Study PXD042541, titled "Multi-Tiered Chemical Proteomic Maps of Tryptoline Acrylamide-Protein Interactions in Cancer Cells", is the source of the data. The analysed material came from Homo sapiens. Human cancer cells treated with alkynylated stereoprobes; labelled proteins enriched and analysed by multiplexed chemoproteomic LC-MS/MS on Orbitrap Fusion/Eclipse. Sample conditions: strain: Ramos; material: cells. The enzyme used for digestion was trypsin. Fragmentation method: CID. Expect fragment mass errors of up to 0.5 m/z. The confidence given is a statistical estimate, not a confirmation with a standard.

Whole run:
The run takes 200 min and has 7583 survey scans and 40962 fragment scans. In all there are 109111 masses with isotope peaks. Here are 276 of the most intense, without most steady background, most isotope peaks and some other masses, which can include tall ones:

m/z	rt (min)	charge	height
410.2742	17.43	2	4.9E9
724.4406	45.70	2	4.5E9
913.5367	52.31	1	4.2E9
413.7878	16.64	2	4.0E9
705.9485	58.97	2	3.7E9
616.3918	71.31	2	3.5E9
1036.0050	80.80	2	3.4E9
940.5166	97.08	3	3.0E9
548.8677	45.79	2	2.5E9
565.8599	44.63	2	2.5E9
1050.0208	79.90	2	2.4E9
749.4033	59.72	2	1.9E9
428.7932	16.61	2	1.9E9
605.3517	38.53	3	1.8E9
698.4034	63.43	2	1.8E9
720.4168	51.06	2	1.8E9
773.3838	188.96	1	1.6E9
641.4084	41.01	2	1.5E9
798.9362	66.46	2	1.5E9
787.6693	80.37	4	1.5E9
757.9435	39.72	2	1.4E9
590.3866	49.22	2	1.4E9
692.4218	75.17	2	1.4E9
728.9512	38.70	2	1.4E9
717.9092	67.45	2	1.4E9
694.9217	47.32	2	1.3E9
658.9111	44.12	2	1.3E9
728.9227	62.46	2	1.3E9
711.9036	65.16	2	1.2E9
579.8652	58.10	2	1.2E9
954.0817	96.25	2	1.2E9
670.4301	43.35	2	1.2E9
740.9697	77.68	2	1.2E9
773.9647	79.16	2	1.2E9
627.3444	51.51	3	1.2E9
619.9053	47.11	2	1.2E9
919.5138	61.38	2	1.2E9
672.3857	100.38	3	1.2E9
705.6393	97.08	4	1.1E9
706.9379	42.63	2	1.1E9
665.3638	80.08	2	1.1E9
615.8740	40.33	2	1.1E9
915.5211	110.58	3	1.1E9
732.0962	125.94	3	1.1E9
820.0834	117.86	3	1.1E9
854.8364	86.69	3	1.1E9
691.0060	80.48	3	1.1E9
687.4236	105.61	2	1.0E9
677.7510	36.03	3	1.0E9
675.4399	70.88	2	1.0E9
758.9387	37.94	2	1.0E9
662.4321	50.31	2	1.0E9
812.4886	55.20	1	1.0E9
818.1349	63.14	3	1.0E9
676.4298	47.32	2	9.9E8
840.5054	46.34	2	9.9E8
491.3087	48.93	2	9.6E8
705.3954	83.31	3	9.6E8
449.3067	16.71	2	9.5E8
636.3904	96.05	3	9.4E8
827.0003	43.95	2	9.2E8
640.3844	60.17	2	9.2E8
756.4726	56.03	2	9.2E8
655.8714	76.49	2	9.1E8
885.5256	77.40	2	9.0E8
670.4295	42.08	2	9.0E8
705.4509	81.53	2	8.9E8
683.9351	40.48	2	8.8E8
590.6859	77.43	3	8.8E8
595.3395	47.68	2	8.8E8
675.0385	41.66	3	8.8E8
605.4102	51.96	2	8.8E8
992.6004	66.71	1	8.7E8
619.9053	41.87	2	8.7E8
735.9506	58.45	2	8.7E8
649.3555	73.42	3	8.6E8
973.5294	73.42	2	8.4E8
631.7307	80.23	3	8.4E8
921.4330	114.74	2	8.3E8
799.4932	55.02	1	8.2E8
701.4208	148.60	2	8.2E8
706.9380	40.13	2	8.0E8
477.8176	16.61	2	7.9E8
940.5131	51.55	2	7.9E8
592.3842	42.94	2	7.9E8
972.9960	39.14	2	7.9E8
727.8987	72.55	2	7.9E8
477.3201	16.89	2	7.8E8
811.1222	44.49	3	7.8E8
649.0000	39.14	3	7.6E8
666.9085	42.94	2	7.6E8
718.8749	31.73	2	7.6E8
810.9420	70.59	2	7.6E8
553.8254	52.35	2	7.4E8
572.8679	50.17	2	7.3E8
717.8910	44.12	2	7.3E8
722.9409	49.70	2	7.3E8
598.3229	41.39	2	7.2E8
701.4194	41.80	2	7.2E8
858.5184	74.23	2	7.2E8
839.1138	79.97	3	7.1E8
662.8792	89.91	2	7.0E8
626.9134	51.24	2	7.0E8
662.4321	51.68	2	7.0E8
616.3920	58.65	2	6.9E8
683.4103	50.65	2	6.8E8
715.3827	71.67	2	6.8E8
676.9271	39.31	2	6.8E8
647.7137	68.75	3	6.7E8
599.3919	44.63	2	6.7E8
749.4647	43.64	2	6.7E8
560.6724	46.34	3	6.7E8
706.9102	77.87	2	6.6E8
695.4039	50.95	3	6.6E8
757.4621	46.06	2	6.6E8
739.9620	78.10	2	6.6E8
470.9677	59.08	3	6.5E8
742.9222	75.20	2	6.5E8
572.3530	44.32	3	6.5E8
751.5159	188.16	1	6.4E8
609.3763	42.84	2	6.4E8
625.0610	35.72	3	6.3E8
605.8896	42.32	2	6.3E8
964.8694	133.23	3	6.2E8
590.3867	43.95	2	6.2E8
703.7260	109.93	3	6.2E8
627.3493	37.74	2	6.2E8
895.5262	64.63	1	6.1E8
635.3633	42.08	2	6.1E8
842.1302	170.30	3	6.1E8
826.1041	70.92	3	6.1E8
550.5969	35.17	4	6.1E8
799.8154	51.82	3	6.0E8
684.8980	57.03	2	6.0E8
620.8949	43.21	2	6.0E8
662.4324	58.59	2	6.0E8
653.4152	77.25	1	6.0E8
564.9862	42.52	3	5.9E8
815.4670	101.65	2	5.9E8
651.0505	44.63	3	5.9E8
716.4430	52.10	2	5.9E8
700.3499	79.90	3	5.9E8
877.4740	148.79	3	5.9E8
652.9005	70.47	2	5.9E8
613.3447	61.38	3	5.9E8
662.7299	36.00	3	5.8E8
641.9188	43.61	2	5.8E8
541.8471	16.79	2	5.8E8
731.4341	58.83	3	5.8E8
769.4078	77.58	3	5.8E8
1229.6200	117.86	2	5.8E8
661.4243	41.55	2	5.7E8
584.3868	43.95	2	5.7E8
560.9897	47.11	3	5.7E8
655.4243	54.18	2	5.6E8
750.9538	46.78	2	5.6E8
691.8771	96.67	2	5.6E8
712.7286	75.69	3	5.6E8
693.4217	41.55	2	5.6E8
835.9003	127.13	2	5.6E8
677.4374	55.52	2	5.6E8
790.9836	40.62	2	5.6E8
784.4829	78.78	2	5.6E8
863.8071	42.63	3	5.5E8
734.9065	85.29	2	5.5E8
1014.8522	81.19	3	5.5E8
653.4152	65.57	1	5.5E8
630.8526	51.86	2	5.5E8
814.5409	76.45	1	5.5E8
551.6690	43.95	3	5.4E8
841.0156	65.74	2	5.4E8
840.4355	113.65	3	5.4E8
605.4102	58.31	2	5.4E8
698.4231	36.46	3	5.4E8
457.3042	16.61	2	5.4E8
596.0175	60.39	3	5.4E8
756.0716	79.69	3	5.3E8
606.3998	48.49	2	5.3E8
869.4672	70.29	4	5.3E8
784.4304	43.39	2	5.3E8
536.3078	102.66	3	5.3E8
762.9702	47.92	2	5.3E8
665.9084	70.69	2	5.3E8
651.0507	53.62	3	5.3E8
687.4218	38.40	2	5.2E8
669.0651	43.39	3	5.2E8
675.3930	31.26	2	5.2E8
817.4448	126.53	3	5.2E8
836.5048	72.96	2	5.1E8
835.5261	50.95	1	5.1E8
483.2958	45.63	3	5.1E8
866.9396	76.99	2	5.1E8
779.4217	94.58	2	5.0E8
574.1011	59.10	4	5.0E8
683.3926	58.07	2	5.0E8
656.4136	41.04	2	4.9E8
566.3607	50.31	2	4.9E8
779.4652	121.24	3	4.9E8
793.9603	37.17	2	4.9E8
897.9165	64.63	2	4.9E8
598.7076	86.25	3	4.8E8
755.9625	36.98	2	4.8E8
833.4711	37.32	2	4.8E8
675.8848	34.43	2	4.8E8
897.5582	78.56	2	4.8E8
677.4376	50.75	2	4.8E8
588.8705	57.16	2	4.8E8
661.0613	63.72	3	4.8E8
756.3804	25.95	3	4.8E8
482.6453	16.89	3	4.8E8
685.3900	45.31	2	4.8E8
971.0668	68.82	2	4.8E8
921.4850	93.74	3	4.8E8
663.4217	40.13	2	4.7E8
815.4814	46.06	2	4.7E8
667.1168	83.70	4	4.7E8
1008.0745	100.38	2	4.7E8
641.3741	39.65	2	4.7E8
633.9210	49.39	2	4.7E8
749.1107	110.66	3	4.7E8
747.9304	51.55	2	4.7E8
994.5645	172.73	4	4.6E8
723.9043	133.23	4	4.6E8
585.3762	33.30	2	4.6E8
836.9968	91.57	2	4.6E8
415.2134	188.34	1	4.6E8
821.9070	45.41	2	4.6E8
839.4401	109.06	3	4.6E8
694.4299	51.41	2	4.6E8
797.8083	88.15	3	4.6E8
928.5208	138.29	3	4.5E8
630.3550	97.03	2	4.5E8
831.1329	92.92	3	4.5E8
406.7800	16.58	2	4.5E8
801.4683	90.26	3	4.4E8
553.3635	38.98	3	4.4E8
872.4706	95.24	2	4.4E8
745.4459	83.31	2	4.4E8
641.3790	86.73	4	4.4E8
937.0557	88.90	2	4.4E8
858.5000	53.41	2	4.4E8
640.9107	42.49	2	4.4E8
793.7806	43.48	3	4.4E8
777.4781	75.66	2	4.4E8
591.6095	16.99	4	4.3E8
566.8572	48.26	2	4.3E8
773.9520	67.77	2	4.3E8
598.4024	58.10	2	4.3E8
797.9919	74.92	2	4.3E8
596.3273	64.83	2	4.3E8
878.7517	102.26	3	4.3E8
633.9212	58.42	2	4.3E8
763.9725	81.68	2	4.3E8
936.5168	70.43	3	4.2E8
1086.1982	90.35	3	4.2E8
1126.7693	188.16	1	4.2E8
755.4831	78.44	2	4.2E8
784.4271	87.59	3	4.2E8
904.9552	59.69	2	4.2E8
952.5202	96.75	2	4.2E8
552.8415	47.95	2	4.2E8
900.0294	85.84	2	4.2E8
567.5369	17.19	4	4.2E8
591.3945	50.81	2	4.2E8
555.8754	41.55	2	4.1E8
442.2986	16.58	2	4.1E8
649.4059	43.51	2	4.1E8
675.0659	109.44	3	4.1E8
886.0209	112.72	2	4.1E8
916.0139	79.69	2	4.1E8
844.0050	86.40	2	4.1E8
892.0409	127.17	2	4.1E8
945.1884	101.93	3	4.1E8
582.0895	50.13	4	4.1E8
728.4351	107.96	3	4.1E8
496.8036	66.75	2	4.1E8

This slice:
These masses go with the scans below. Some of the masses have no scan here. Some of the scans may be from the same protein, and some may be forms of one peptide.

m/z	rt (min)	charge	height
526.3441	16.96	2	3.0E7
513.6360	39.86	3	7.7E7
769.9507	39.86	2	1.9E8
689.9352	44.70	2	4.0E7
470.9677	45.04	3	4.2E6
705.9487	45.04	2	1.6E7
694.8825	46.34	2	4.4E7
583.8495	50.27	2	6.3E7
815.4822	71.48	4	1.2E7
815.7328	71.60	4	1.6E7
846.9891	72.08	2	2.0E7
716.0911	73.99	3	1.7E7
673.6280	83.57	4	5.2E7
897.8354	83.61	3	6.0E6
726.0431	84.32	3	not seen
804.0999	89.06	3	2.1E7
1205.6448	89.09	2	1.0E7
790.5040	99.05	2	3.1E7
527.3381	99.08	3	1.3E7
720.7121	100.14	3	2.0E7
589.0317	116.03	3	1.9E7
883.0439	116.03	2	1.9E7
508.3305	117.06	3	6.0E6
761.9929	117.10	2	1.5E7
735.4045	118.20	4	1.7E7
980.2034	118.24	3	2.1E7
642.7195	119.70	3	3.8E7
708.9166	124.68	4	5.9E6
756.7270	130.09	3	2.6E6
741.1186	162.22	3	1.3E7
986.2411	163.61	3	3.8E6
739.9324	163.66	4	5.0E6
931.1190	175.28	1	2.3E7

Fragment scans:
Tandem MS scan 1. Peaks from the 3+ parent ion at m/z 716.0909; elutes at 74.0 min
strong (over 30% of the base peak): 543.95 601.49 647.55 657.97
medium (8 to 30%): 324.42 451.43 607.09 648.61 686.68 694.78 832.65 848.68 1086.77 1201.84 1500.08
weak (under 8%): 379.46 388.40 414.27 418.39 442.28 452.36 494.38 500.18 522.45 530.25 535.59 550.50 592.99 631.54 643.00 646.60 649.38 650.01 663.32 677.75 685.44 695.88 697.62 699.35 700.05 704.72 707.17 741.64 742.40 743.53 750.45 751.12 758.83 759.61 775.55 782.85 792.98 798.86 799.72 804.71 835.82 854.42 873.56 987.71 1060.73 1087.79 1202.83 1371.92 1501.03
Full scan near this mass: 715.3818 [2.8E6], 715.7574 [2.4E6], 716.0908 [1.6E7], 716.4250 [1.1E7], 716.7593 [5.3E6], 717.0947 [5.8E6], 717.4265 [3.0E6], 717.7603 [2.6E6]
Plausible peptides: {"(+304.21)-INVQNNVDLGQPVK(+304.21)": "very strong, 99%"}
From: Nucleolus and neural progenitor protein (NEPRO, Q6NW34)
Marked peaks: y1 at 451.43, y2 at 550.50, y3 at 647.55, y3++ at 324.42, y4 at 775.55, y4++ at 388.40, y5 at 832.65, y7 at 1060.73, y10++ at 694.78, b1 at 418.39, b3 at 631.54, b4 at 759.61, b5 at 873.56, b6 at 987.71, b7 at 1086.77, b7++ at 543.95, b8 at 1201.84, b8++ at 601.49, b9++ at 657.97, b10 at 1371.92, b10++ at 686.68, b11 at 1500.08, b13++ at 848.68, y1 iso1 at 452.36, y3 iso1 at 648.61, b7 iso1 at 1087.79, b8 iso1 at 1202.83, b11 iso1 at 1501.03

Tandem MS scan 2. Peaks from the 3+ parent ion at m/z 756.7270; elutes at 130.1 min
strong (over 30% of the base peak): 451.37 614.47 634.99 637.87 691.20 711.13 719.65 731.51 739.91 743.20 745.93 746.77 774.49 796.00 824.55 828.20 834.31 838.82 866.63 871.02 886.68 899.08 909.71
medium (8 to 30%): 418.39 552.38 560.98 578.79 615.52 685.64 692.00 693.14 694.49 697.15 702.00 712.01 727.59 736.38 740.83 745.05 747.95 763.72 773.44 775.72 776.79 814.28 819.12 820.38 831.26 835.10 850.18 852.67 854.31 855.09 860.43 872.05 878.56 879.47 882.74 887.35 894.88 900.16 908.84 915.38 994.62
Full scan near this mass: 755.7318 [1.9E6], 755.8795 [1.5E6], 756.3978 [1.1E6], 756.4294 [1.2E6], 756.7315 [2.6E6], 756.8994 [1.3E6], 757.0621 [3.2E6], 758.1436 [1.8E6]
Plausible peptides: {"NMLTEELYGNTFQLYK(+304.21)": "very strong, 99%"}
From: Pumilio homolog 3 (PUM3, Q15397)
Marked peaks: y1 at 451.37, y2 at 614.47, y3 at 727.59, y8++ at 637.87, y9++ at 719.65, b7 at 831.26, b14++ at 828.20, b15++ at 909.71, y2 iso1 at 615.52

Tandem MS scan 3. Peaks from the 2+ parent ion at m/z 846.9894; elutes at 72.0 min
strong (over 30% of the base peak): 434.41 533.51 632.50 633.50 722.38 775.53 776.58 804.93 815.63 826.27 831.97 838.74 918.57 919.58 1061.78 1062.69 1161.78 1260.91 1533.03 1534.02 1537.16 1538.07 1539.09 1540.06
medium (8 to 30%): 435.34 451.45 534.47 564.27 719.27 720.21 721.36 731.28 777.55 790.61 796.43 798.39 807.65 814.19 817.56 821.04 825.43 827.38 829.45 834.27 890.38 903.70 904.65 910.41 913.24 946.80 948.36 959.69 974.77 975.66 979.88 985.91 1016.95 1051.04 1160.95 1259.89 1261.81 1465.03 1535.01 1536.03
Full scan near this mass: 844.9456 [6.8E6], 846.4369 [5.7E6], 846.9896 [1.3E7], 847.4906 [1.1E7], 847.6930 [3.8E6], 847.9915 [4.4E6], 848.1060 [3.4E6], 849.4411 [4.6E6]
Plausible peptides: {"(+304.21)-EVVSAQPATFLAR": "very strong, 99%"}
From: Progranulin (GRN, P28799)
Marked peaks: y7 at 775.53, y8 at 903.70, y9 at 974.77, y10 at 1061.78, y11 at 1160.95, y12 at 1259.89, b1 at 434.41, b2 at 533.51, b3 at 632.50, b5 at 790.61, b6 at 918.57, b1 iso1 at 435.34, b2 iso1 at 534.47

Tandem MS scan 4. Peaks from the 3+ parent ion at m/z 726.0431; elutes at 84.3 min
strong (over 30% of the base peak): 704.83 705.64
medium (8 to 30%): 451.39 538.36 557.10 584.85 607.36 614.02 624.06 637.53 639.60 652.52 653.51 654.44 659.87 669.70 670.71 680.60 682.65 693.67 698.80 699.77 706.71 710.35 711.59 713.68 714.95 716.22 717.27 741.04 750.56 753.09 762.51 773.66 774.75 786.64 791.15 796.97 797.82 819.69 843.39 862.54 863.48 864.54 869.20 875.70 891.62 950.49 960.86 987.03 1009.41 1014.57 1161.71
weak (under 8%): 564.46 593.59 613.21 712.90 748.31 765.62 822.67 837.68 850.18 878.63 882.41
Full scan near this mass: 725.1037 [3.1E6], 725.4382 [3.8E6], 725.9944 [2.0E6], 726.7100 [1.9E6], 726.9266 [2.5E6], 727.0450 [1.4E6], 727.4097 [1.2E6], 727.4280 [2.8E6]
Plausible peptides: {"(+304.21)-IDVM(+15.99)VHFDLPQQEER": "strong, 90%"}
From: ATPase family AAA domain-containing protein 3B (ATAD3B, Q5T9A4)
Marked peaks: y8 at 1014.57, y9 at 1161.71, y13++ at 822.67, b5 at 878.63, b8++ at 639.60, y7-NH3 at 882.41

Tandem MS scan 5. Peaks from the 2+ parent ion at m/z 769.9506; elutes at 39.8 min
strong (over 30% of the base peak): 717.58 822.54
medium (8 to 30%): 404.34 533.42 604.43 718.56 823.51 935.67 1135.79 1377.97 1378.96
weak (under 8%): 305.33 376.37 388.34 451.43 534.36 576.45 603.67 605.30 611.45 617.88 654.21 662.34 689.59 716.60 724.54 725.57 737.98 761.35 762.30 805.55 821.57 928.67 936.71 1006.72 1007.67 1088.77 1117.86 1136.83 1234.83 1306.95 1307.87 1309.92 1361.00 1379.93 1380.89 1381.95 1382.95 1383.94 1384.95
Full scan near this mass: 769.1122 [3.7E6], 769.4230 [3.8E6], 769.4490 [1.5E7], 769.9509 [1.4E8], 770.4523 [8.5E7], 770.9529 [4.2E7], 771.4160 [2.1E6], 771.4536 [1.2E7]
Plausible peptides: {"(+304.21)-VEAIPNC(+57.02)K(+304.21)": "very strong, 99%"}
From: Neutral amino acid transporter A (SLC1A4, P43007)
Marked peaks: y1 at 451.43, y2 at 611.45, y3 at 725.57, y4 at 822.54, y5 at 935.67, y6 at 1006.72, y7 at 1135.79, b1 at 404.34, b2 at 533.42, b3 at 604.43, b4 at 717.58, b6 at 928.67, y4-NH3 at 805.55, a1 at 376.37, a3 at 576.45, a4 at 689.59, b2 iso1 at 534.36, b3 iso1 at 605.30, b4 iso1 at 718.56, y4 iso1 at 823.51, y5 iso1 at 936.71, y6 iso1 at 1007.67, y7 iso1 at 1136.83

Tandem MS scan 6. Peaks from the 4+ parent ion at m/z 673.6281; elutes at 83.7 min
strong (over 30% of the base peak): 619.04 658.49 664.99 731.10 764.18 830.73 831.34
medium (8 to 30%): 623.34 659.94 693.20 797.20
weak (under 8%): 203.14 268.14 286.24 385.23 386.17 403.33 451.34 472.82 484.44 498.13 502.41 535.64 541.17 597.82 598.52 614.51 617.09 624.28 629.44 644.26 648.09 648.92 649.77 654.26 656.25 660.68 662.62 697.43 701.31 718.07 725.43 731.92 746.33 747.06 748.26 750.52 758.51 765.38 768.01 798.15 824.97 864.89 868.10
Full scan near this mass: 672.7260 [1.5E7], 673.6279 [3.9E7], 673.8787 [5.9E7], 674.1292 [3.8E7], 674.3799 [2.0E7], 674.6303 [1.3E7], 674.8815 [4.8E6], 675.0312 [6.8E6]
Plausible peptides: {"TTTVVNVEGDALGAGILHHLNQK(+304.21)": "very strong, 99%"}
From: Neutral amino acid transporter A (SLC1A4, P43007)
Marked peaks: y15+++ at 617.09, y16+++ at 659.94, y18+++ at 731.10, y19+++ at 764.18, y21+++ at 830.73, b14++ at 664.99, b3-H2O at 286.24, b4-H2O at 385.23, y20+++ or b17-H2O++ at 797.20, b4-H2O iso1 at 386.17

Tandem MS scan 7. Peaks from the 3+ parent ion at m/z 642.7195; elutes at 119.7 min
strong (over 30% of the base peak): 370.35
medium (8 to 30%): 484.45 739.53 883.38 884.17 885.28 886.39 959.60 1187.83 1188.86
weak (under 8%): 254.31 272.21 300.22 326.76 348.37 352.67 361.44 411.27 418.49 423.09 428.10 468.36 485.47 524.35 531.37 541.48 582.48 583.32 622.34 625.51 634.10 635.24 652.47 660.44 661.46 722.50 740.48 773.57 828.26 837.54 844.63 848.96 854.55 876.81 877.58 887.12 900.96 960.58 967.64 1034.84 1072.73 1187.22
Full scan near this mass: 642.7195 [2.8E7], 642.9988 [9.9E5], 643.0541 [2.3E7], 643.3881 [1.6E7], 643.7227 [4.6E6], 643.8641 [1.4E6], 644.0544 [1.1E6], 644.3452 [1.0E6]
Plausible peptides: {"(+304.21)-LLELADIDPTLRPR": "very strong, 99%"}
From: Dimethyladenosine transferase 1, mitochondrial (TFB1M, Q8WVM0)
Marked peaks: y2 at 272.21, y6 at 739.53, y6++ at 370.35, y7 at 854.55, y8 at 967.64, y8++ at 484.45, b2 at 531.37, b3 at 660.44, b4 at 773.57, b6 at 959.60, b7 at 1072.73, b8 at 1187.83, b12++ at 828.26, y4-NH3 at 524.35, y6-NH3 at 722.50, b3 iso1 at 661.46, y6 iso1 at 740.48, b6 iso1 at 960.58, b8 iso1 at 1188.86

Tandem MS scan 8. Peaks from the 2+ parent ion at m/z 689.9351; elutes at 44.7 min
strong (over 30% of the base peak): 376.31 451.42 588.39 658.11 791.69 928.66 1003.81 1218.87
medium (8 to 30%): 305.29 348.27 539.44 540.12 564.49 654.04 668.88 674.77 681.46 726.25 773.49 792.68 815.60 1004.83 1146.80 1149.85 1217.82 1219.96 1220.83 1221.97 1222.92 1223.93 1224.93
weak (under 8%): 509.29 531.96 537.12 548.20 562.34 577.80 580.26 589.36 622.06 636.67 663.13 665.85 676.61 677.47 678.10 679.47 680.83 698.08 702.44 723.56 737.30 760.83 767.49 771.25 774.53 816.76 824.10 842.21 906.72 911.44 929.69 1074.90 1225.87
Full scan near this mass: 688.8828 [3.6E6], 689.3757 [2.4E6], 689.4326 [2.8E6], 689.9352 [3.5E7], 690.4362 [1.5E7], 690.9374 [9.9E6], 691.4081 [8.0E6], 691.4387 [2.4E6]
Plausible peptides: {"(+304.21)-APDNIIK(+304.21)": "very strong, 99%"}
From: GON-4-like protein (GON4L, Q3T8J9) (or a close relative)
Marked peaks: y1 at 451.42, y2 at 564.49, y4 at 791.69, y5 at 906.72, y6 at 1003.81, b1 at 376.31, b3 at 588.39, b4 at 702.44, b5 at 815.60, b6 at 928.66, a1 at 348.27, b3 iso1 at 589.36, y4 iso1 at 792.68, b5 iso1 at 816.76, b6 iso1 at 929.69, y6 iso1 at 1004.83

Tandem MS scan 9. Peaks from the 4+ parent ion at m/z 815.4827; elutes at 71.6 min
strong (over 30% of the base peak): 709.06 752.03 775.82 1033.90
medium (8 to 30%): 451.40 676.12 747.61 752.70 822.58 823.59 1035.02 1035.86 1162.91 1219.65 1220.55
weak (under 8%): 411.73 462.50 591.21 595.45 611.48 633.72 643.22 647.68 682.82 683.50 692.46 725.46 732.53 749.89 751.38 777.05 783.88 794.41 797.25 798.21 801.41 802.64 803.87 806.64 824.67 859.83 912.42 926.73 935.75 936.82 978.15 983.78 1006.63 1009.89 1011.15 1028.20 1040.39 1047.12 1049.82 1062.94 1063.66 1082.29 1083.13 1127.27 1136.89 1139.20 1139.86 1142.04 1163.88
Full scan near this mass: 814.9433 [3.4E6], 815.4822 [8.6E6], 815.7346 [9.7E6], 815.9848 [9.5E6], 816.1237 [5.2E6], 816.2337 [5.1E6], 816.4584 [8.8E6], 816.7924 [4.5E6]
Compared with scan 5, the neutral mass is about 1720.02 Da heavier. Recurring here: that scan's y1, y2, y3, y4, y5 and y6.
Plausible peptides: {"(+304.21)-K(+304.21)GEQELAEVK(+304.21)VEAIPNC(+57.02)K(+304.21)": "very strong, 99%"}
From: Neutral amino acid transporter A (SLC1A4, P43007)
Marked peaks: y1 at 451.40, y2 at 611.48, y3 at 725.46, y4 at 822.58, y5 at 935.75, y6 at 1006.63, y12++ at 983.78, y13++ at 1040.39, b8++ at 747.61, b10+++ at 676.12, b11+++ at 709.06, b12++ at 1127.27, b12+++ at 752.03, b13++ at 1162.91, b13+++ at 775.82, b14++ at 1219.65, b4-H2O at 1033.90, y4 iso1 at 823.59, b4-H2O iso1 at 1035.02

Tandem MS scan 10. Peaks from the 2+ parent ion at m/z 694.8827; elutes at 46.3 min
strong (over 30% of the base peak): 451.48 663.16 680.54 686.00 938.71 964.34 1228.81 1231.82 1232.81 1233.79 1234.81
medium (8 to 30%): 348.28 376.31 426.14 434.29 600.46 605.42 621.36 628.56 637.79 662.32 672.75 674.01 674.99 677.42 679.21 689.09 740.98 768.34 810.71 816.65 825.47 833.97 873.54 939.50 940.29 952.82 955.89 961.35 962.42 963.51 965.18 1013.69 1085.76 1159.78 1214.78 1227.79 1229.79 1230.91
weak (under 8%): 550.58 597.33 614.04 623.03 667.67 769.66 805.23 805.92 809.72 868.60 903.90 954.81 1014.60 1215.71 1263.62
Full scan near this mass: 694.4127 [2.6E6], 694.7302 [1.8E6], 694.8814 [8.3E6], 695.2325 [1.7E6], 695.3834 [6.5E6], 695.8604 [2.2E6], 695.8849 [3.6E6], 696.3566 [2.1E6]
Plausible peptides: {"(+304.21)-ATQYGIFER": "very strong, 98%"}
From: Palmitoyltransferase ZDHHC13 (ZDHHC13, Q8IUH4)
Marked peaks: y3 at 451.48, y5 at 621.36, y8 at 1013.69, b1 at 376.31, b3 at 605.42, b5 at 825.47, b6 at 938.71, b7 at 1085.76, b8 at 1214.78, y3-NH3 at 434.29, a1 at 348.28, precursor-H2O++ at 686.00, y8 iso1 at 1014.60, b8 iso1 at 1215.71

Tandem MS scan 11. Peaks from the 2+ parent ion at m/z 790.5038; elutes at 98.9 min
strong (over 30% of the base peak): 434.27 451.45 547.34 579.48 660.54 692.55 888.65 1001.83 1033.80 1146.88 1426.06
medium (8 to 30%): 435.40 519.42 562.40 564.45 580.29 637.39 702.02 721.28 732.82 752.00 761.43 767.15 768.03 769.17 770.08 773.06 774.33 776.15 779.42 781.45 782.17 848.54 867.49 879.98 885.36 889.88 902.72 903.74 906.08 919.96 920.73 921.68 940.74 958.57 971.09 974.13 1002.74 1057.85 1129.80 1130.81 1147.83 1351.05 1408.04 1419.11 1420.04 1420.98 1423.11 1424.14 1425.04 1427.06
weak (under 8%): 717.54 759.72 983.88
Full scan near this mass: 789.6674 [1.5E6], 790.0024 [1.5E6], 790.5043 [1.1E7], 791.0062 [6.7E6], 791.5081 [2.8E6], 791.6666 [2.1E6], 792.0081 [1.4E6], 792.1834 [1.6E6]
Plausible peptides: {"(+304.21)-EIIEVLQK(+304.21)": "very strong, 98%"}
From: Pumilio homolog 3 (PUM3, Q15397)
Marked peaks: y1 at 451.45, y2 at 579.48, y3 at 692.55, y5 at 920.73, y6 at 1033.80, y7 at 1146.88, b1 at 434.27, b2 at 547.34, b3 at 660.54, b5 at 888.65, b6 at 1001.83, b7 at 1129.80, y5-H2O at 902.72, b6-H2O at 983.88, a2 at 519.42, b1 iso1 at 435.40, y2 iso1 at 580.29, y5 iso1 at 921.68, b6 iso1 at 1002.74, b7 iso1 at 1130.81, y7 iso1 at 1147.83

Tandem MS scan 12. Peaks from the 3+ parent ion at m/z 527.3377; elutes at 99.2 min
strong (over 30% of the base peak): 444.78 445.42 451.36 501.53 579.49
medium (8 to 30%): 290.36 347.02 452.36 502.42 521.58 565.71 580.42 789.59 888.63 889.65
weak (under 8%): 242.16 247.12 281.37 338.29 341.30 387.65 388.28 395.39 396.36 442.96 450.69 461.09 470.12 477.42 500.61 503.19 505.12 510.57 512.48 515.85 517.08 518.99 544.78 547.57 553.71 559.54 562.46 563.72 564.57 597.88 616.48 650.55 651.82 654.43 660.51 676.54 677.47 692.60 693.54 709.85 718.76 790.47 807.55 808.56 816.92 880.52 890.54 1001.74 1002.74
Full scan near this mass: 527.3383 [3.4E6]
Same neutral mass as scan 11, in a different charge state and at about the same time. The peaks in common include that scan's b2, b3, b5, b6, y1, y2 and y3.
Plausible peptides: {"(+304.21)-EIIEVLQK(+304.21)": "very strong, 99%"}
From: Pumilio homolog 3 (PUM3, Q15397)
Marked peaks: y1 at 451.36, y2 at 579.49, y2++ at 290.36, y3 at 692.60, y3++ at 347.02, b2 at 547.57, b3 at 660.51, b4 at 789.59, b4++ at 395.39, b5 at 888.63, b5++ at 444.78, b6 at 1001.74, b6++ at 501.53, b7++ at 565.71, y2-NH3 at 562.46, precursor-H2O+++ at 521.58, y1 iso1 at 452.36, y2 iso1 at 580.42, y3 iso1 at 693.54, b4 iso1 at 790.47, b5 iso1 at 889.65

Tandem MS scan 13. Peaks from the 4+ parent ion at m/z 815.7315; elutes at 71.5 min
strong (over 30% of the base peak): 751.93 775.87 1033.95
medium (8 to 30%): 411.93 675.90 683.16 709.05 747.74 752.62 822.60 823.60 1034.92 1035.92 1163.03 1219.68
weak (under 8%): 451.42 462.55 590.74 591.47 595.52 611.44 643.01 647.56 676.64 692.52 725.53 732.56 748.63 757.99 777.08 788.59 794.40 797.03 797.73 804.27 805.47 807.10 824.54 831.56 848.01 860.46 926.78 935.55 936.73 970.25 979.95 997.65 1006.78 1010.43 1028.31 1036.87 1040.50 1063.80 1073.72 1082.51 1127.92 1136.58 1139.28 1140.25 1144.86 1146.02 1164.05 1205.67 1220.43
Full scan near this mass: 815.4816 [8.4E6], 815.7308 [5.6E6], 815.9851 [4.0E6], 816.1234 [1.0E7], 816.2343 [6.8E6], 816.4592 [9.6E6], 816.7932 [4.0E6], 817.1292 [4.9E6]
Plausible peptides: {"(+304.21)-K(+304.21)GEQELAEVK(+304.21)VEAIPNC(+57.02)K(+304.21) selected as M+1": "very strong, 98%"}
From: Neutral amino acid transporter A (SLC1A4, P43007)
Marked peaks: y1 at 451.42, y2 at 611.44, y3 at 725.53, y4 at 822.60, y4++ at 411.93, y5 at 935.55, y6 at 1006.78, b7++ at 683.16, b8++ at 747.74, b9++ at 797.03, b10+++ at 675.90, b11+++ at 709.05, b12+++ at 751.93, b13++ at 1163.03, b13+++ at 775.87, b14++ at 1219.68, y4 iso1 at 823.60, y5 iso1 at 936.73

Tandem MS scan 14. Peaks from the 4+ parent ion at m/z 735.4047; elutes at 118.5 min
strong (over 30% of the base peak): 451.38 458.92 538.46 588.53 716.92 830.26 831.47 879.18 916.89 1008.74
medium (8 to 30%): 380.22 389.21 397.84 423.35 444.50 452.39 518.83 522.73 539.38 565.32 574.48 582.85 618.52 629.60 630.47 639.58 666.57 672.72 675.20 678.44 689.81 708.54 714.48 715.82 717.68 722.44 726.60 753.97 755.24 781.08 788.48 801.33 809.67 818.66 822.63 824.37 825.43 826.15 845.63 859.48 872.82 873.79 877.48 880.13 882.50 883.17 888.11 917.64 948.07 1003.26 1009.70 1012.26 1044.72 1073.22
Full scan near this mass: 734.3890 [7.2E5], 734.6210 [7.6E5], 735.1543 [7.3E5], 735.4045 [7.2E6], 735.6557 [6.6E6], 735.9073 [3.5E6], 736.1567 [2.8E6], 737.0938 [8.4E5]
Plausible peptides: {"(+304.21)-EALNLAQMQEQTLQLEQQSK(+304.21)": "very strong, 99%"}
From: ATPase family AAA domain-containing protein 3B (ATAD3B, Q5T9A4)
Marked peaks: y1 at 451.38, y2 at 538.46, y3 at 666.57, y10++ at 753.97, y11++ at 818.66, y12++ at 882.50, y13++ at 948.07, y14++ at 1012.26, b3 at 618.52, b5 at 845.63, b6++ at 458.92, b7 at 1044.72, b8++ at 588.53, b10++ at 716.92, b11++ at 781.08, b13++ at 888.11, b15++ at 1008.74, b16++ at 1073.22, b4-H2O at 714.48, b13-H2O++ at 879.18, y1 iso1 at 452.39, y2 iso1 at 539.38

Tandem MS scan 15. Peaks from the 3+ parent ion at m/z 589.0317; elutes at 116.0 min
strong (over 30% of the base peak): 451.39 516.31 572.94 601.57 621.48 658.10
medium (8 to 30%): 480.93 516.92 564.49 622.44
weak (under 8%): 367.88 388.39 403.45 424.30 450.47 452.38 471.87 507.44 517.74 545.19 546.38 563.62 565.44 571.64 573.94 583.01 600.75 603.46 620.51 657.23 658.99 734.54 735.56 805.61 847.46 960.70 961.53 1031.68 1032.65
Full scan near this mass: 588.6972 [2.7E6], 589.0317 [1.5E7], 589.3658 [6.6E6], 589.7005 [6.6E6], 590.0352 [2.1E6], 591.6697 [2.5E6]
Plausible peptides: {"(+304.21)-AEDNLLALGLK(+304.21)": "very strong, 99%"}
From: GON-4-like protein (GON4L, Q3T8J9) (or a close relative)
Marked peaks: y1 at 451.39, y2 at 564.49, y3 at 621.48, y5 at 805.61, b3 at 620.51, b5 at 847.46, b5++ at 424.30, b6++ at 480.93, b8++ at 572.94, b9++ at 601.57, b10++ at 658.10, b7++ or y7++ at 516.31, y1 iso1 at 452.38, y2 iso1 at 565.44, y3 iso1 at 622.44

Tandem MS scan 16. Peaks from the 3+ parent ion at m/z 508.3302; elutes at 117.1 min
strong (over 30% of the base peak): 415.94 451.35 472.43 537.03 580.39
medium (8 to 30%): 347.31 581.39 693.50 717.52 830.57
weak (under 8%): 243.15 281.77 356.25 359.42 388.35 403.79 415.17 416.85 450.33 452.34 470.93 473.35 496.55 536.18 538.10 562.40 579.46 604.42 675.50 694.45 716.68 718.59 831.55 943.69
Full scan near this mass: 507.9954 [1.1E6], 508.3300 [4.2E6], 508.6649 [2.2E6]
Plausible peptides: {"(+304.21)-GIEILLEK(+304.21)": "moderate, 70%", "(+304.21)-LDALLLEK(+304.21)": "very weak, 25%"}
From: Pumilio homolog 3 (PUM3, Q15397), if the peptide is right
Marked peaks (first sequence): y1 at 451.35, y2 at 580.39, y3 at 693.50, y3++ at 347.31, y4++ at 403.79, b3 at 604.42, b4 at 717.52, b4++ at 359.42, b5 at 830.57, b5++ at 415.94, b6 at 943.69, b6++ at 472.43, b7++ at 537.03, y2-H2O at 562.40, y1 iso1 at 452.34, y3 iso1 at 694.45, b4 iso1 at 718.59, b5 iso1 at 831.55

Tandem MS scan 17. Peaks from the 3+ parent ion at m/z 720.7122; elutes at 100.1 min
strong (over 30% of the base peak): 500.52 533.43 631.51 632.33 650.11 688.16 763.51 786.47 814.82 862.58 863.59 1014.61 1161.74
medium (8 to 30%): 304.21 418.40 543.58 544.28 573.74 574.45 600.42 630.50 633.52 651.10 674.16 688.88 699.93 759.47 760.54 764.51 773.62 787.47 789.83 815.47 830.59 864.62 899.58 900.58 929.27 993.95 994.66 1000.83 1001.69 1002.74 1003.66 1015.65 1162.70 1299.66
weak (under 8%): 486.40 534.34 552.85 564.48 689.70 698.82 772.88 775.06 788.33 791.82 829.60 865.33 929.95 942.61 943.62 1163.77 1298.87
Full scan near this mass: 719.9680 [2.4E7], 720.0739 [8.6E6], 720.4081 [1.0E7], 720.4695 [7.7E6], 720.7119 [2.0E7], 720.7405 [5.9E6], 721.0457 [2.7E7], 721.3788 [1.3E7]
Compared with scan 4, this peptide measures about 15.99 Da lighter. Recurring here: scan 4's y8 and y9. Shifted by that mass, divided by the ion's charge: that scan's b5 to 862.58, b8++ to 631.51, y13++ to 814.82.
Plausible peptides: {"(+304.21)-IDVMVHFDLPQQEER": "very strong, 99%"}
From: ATPase family AAA domain-containing protein 3B (ATAD3B, Q5T9A4)
Marked peaks: y2 at 304.21, y6 at 786.47, y7 at 899.58, y8 at 1014.61, y9 at 1161.74, y10 at 1298.87, y10++ at 650.11, y13++ at 814.82, y13+++ at 543.58, b1 at 418.40, b2 at 533.43, b4 at 763.51, b5 at 862.58, b6++ at 500.52, b8++ at 631.51, b9++ at 688.16, b13++ at 929.27, b14++ at 993.95, y4-NH3 at 544.28, b2 iso1 at 534.34, b4 iso1 at 764.51, y6 iso1 at 787.47, b5 iso1 at 863.59, y7 iso1 at 900.58, y8 iso1 at 1015.65, y9 iso1 at 1162.70

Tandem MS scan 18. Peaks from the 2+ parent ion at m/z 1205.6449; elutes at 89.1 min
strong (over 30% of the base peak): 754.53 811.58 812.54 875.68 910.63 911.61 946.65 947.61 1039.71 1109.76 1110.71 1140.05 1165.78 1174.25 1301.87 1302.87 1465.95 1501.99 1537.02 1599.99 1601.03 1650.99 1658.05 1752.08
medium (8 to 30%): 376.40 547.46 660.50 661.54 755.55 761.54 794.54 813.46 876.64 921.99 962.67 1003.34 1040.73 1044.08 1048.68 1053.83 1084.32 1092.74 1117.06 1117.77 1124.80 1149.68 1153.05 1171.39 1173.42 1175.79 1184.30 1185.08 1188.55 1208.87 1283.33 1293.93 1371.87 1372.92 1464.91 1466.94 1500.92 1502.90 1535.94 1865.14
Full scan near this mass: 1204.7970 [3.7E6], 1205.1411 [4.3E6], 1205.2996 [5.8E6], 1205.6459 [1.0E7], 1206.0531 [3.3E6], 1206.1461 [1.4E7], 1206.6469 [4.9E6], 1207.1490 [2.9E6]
Plausible peptides: {"(+304.21)-AGNLTNAYVYEVGPGPGGITR": "very strong, 99%"}
From: Dimethyladenosine transferase 1, mitochondrial (TFB1M, Q8WVM0)
Marked peaks: y8 at 754.53, y9 at 811.58, y10 at 910.63, y11 at 1039.71, y13 at 1301.87, y14 at 1464.91, y15 at 1535.94, b1 at 376.40, b3 at 547.46, b4 at 660.50, b5 at 761.54, b6 at 875.68, b7 at 946.65, b8 at 1109.76, b9 at 1208.87, b10 at 1371.87, b11 at 1500.92, b12 at 1599.99, y9-NH3 at 794.54, b8-NH3 at 1092.74, y8 iso1 at 755.55, b6 iso1 at 876.64, y10 iso1 at 911.61, b7 iso1 at 947.61, b8 iso1 at 1110.71, b10 iso1 at 1372.92

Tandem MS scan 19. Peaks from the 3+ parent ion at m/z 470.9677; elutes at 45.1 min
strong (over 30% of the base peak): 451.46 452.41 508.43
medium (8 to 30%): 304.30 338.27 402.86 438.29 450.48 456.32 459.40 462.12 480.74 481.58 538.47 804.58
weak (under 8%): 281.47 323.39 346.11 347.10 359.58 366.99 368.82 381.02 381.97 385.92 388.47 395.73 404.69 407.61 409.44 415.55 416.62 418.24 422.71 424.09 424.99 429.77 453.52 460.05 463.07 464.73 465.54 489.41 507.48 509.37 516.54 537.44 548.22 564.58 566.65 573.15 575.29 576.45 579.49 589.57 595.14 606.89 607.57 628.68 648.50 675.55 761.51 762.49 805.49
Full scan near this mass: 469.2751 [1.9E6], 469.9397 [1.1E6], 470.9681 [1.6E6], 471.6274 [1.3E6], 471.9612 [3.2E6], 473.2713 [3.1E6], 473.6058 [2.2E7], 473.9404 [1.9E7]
Plausible peptides: {"(+304.21)-VTAVEVGK(+304.21)": "very strong, 99%"}
From: ATPase MORC2 (MORC2, Q9Y6X9)
Marked peaks: y1 at 451.46, y2 at 508.43, y3 at 607.57, y3++ at 304.30, y4++ at 368.82, b4 at 675.55, b4++ at 338.27, b5 at 804.58, b5++ at 402.86, b6++ at 452.41, b7++ at 480.74, y2 iso1 at 509.37, b5 iso1 at 805.49

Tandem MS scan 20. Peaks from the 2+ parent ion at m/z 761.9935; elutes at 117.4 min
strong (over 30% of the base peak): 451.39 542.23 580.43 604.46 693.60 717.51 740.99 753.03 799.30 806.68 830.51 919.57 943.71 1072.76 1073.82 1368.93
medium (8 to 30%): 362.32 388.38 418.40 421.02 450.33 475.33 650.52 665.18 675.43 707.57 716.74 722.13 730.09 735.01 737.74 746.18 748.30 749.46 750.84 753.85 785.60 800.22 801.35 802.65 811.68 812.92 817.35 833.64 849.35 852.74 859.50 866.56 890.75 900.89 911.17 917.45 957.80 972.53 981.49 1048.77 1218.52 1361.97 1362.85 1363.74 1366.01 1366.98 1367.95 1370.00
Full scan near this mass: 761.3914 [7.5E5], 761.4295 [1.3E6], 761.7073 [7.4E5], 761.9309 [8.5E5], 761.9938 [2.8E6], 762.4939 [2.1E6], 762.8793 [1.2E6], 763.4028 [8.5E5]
Plausible peptides: {"(+304.21)-GIEILLEK(+304.21)": "very strong, 99%"}
From: Pumilio homolog 3 (PUM3, Q15397)
Marked peaks: y1 at 451.39, y2 at 580.43, y3 at 693.60, y4 at 806.68, y5 at 919.57, y6 at 1048.77, b1 at 362.32, b2 at 475.33, b3 at 604.46, b4 at 717.51, b5 at 830.51, b6 at 943.71, b7 at 1072.76, a5 at 802.65, precursor-H2O++ at 753.03, b7 iso1 at 1073.82

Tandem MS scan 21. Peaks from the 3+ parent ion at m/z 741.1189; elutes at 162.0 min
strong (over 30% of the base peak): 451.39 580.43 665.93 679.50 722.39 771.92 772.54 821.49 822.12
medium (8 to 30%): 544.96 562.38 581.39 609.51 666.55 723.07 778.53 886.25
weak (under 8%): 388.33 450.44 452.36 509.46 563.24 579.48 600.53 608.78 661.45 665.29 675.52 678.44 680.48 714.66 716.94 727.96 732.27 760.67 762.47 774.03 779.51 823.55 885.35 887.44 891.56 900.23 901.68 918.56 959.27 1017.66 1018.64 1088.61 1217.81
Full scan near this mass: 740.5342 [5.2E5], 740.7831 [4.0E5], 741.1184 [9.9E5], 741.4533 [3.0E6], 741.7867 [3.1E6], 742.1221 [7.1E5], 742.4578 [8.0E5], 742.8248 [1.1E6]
Plausible peptides: {"(+304.21)-SILNADVAELLVVEK(+304.21)": "very strong, 99%"}
From: Dimethyladenosine transferase 1, mitochondrial (TFB1M, Q8WVM0)
Marked peaks: y1 at 451.39, y2 at 580.43, y3 at 679.50, y4 at 778.53, y5 at 891.56, b6 at 918.56, b7 at 1017.66, b7++ at 509.46, b8++ at 544.96, b9 at 1217.81, b9++ at 609.51, b10++ at 665.93, b11++ at 722.39, b12++ at 771.92, b13++ at 821.49, b14++ at 886.25, y2-H2O at 562.38, y3-H2O at 661.45, y4-H2O at 760.67, y1 iso1 at 452.36, y2-H2O iso1 at 563.24, y2 iso1 at 581.39, y3 iso1 at 680.48, y4 iso1 at 779.51, b7 iso1 at 1018.64

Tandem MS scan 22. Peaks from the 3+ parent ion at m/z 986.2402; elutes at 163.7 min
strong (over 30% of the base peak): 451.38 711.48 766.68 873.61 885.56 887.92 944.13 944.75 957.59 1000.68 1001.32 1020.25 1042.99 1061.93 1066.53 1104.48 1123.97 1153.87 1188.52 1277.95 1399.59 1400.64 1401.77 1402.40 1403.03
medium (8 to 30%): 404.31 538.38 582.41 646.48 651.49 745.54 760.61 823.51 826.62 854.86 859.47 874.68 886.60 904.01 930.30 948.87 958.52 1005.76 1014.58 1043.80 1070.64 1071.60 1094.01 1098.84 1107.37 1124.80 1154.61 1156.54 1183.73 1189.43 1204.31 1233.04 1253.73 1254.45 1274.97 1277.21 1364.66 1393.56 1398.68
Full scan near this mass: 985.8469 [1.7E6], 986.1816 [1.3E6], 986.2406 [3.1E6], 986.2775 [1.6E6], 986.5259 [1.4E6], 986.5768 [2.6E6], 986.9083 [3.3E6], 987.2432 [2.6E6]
Plausible peptides: {"(+304.21)-VLEVQPEK(+304.21)LELIMDEMK(+304.21)": "very strong, 99%"}
From: Pumilio homolog 3 (PUM3, Q15397)
Marked peaks: y1 at 451.38, y2 at 582.41, y3 at 711.48, y4 at 826.62, y5 at 957.59, y6 at 1070.64, y7 at 1183.73, y12++ at 1042.99, y14++ at 1156.54, y16++ at 1277.21, b1 at 404.31, b3 at 646.48, b4 at 745.54, b5 at 873.61, b8++ at 766.68, b9++ at 823.51, b10++ at 887.92, b11++ at 944.13, b12++ at 1000.68, b13++ at 1066.53, b14++ at 1123.97, b15++ at 1188.52, b16++ at 1253.73, b5 iso1 at 874.68, y5 iso1 at 958.52, y6 iso1 at 1071.60

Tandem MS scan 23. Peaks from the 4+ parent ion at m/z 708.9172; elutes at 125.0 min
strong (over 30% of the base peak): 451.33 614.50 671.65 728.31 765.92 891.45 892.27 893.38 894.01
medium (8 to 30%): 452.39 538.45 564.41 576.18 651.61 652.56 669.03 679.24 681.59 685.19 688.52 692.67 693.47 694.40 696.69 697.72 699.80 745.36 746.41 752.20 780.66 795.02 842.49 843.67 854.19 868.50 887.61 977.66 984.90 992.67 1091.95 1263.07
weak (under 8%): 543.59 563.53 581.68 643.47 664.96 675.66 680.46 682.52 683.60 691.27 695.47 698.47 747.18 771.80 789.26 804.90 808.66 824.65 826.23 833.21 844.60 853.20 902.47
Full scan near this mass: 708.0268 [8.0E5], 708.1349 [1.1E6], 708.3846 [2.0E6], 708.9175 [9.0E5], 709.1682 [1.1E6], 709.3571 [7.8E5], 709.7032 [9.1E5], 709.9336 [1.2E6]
Plausible peptides: {"(+304.21)-K(+304.21)QAFEELRDDLVELSK(+304.21)": "very strong, 99%"}
From: Pumilio homolog 3 (PUM3, Q15397)
Marked peaks: y1 at 451.33, y2 at 538.45, y3 at 651.61, y4 at 780.66, y6 at 992.67, y10++ at 746.41, y14++ at 984.90, y15+++ at 699.80, b6++ at 671.65, b9+++ at 576.18, b10+++ at 614.50, b11++ at 977.66, b13++ at 1091.95, b14+++ at 765.92, b15+++ at 795.02, b13+++ or b7++ at 728.31, y1 iso1 at 452.39

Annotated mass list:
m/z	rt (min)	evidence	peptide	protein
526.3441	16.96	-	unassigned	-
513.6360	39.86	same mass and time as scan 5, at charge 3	(+304.21)-VEAIPNC(+57.02)K(+304.21)	SLC1A4
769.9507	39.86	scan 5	(+304.21)-VEAIPNC(+57.02)K(+304.21)	SLC1A4
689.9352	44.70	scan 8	(+304.21)-APDNIIK(+304.21)	GON4L (or a close relative)
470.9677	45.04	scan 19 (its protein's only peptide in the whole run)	(+304.21)-VTAVEVGK(+304.21)	MORC2 (rests on one peptide)
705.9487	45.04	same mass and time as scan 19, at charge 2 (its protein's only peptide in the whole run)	(+304.21)-VTAVEVGK(+304.21)	MORC2 (rests on one peptide)
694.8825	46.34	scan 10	(+304.21)-ATQYGIFER	ZDHHC13
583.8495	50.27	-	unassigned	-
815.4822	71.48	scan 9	(+304.21)-K(+304.21)GEQELAEVK(+304.21)VEAIPNC(+57.02)K(+304.21)	SLC1A4
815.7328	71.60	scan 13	(+304.21)-K(+304.21)GEQELAEVK(+304.21)VEAIPNC(+57.02)K(+304.21) selected as M+1	SLC1A4
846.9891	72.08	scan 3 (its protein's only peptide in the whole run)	(+304.21)-EVVSAQPATFLAR	GRN (rests on one peptide)
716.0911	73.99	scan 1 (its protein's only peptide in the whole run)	(+304.21)-INVQNNVDLGQPVK(+304.21)	NEPRO (rests on one peptide)
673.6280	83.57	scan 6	TTTVVNVEGDALGAGILHHLNQK(+304.21)	SLC1A4
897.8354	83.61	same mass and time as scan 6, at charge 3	TTTVVNVEGDALGAGILHHLNQK(+304.21)	SLC1A4
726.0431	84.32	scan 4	(+304.21)-IDVM(+15.99)VHFDLPQQEER	ATAD3B
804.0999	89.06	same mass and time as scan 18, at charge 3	(+304.21)-AGNLTNAYVYEVGPGPGGITR	TFB1M
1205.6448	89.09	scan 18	(+304.21)-AGNLTNAYVYEVGPGPGGITR	TFB1M
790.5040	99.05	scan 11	(+304.21)-EIIEVLQK(+304.21)	PUM3
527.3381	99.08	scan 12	(+304.21)-EIIEVLQK(+304.21)	PUM3
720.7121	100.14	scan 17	(+304.21)-IDVMVHFDLPQQEER	ATAD3B
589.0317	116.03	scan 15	(+304.21)-AEDNLLALGLK(+304.21)	GON4L (or a close relative)
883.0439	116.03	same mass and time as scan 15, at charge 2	(+304.21)-AEDNLLALGLK(+304.21)	GON4L (or a close relative)
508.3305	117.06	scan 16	(+304.21)-GIEILLEK(+304.21) (uncertain)	PUM3, if the peptide is right
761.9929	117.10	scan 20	(+304.21)-GIEILLEK(+304.21)	PUM3
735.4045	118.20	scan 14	(+304.21)-EALNLAQMQEQTLQLEQQSK(+304.21)	ATAD3B
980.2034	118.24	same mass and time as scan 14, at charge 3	(+304.21)-EALNLAQMQEQTLQLEQQSK(+304.21)	ATAD3B
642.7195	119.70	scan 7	(+304.21)-LLELADIDPTLRPR	TFB1M
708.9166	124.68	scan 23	(+304.21)-K(+304.21)QAFEELRDDLVELSK(+304.21)	PUM3
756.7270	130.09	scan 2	NMLTEELYGNTFQLYK(+304.21)	PUM3
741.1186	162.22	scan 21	(+304.21)-SILNADVAELLVVEK(+304.21)	TFB1M
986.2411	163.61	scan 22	(+304.21)-VLEVQPEK(+304.21)LELIMDEMK(+304.21)	PUM3
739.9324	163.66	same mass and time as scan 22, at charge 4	(+304.21)-VLEVQPEK(+304.21)LELIMDEMK(+304.21)	PUM3
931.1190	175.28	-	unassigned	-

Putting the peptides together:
- Scans 2, 11, 12, 20, 22 and 23: 5 peptides of Pumilio homolog 3 (PUM3, Q15397). These scans cover residues 196-211, 269-284, 294-310, 457-464 and 638-645 of its 648 residues. Scan 16 may belong here too.
- Scans 4, 14 and 17: 2 peptides of ATPase family AAA domain-containing protein 3B (ATAD3B, Q5T9A4). These scans cover residues 73-92 and 467-481 of its 648 residues.
- Scans 5, 6, 9 and 13: 3 peptides of Neutral amino acid transporter A (SLC1A4, P43007). These scans cover residues 458-480 and 484-501 of its 532 residues.
- Scans 7, 18 and 21: 3 peptides of Dimethyladenosine transferase 1, mitochondrial (TFB1M, Q8WVM0). These scans cover residues 51-86 and 280-293 of its 346 residues.
- Scans 8 and 15: 2 peptides of GON-4-like protein (GON4L, Q3T8J9). These scans cover residues 829-839 and 876-882 of its 2241 residues. Each could also come from a close relative.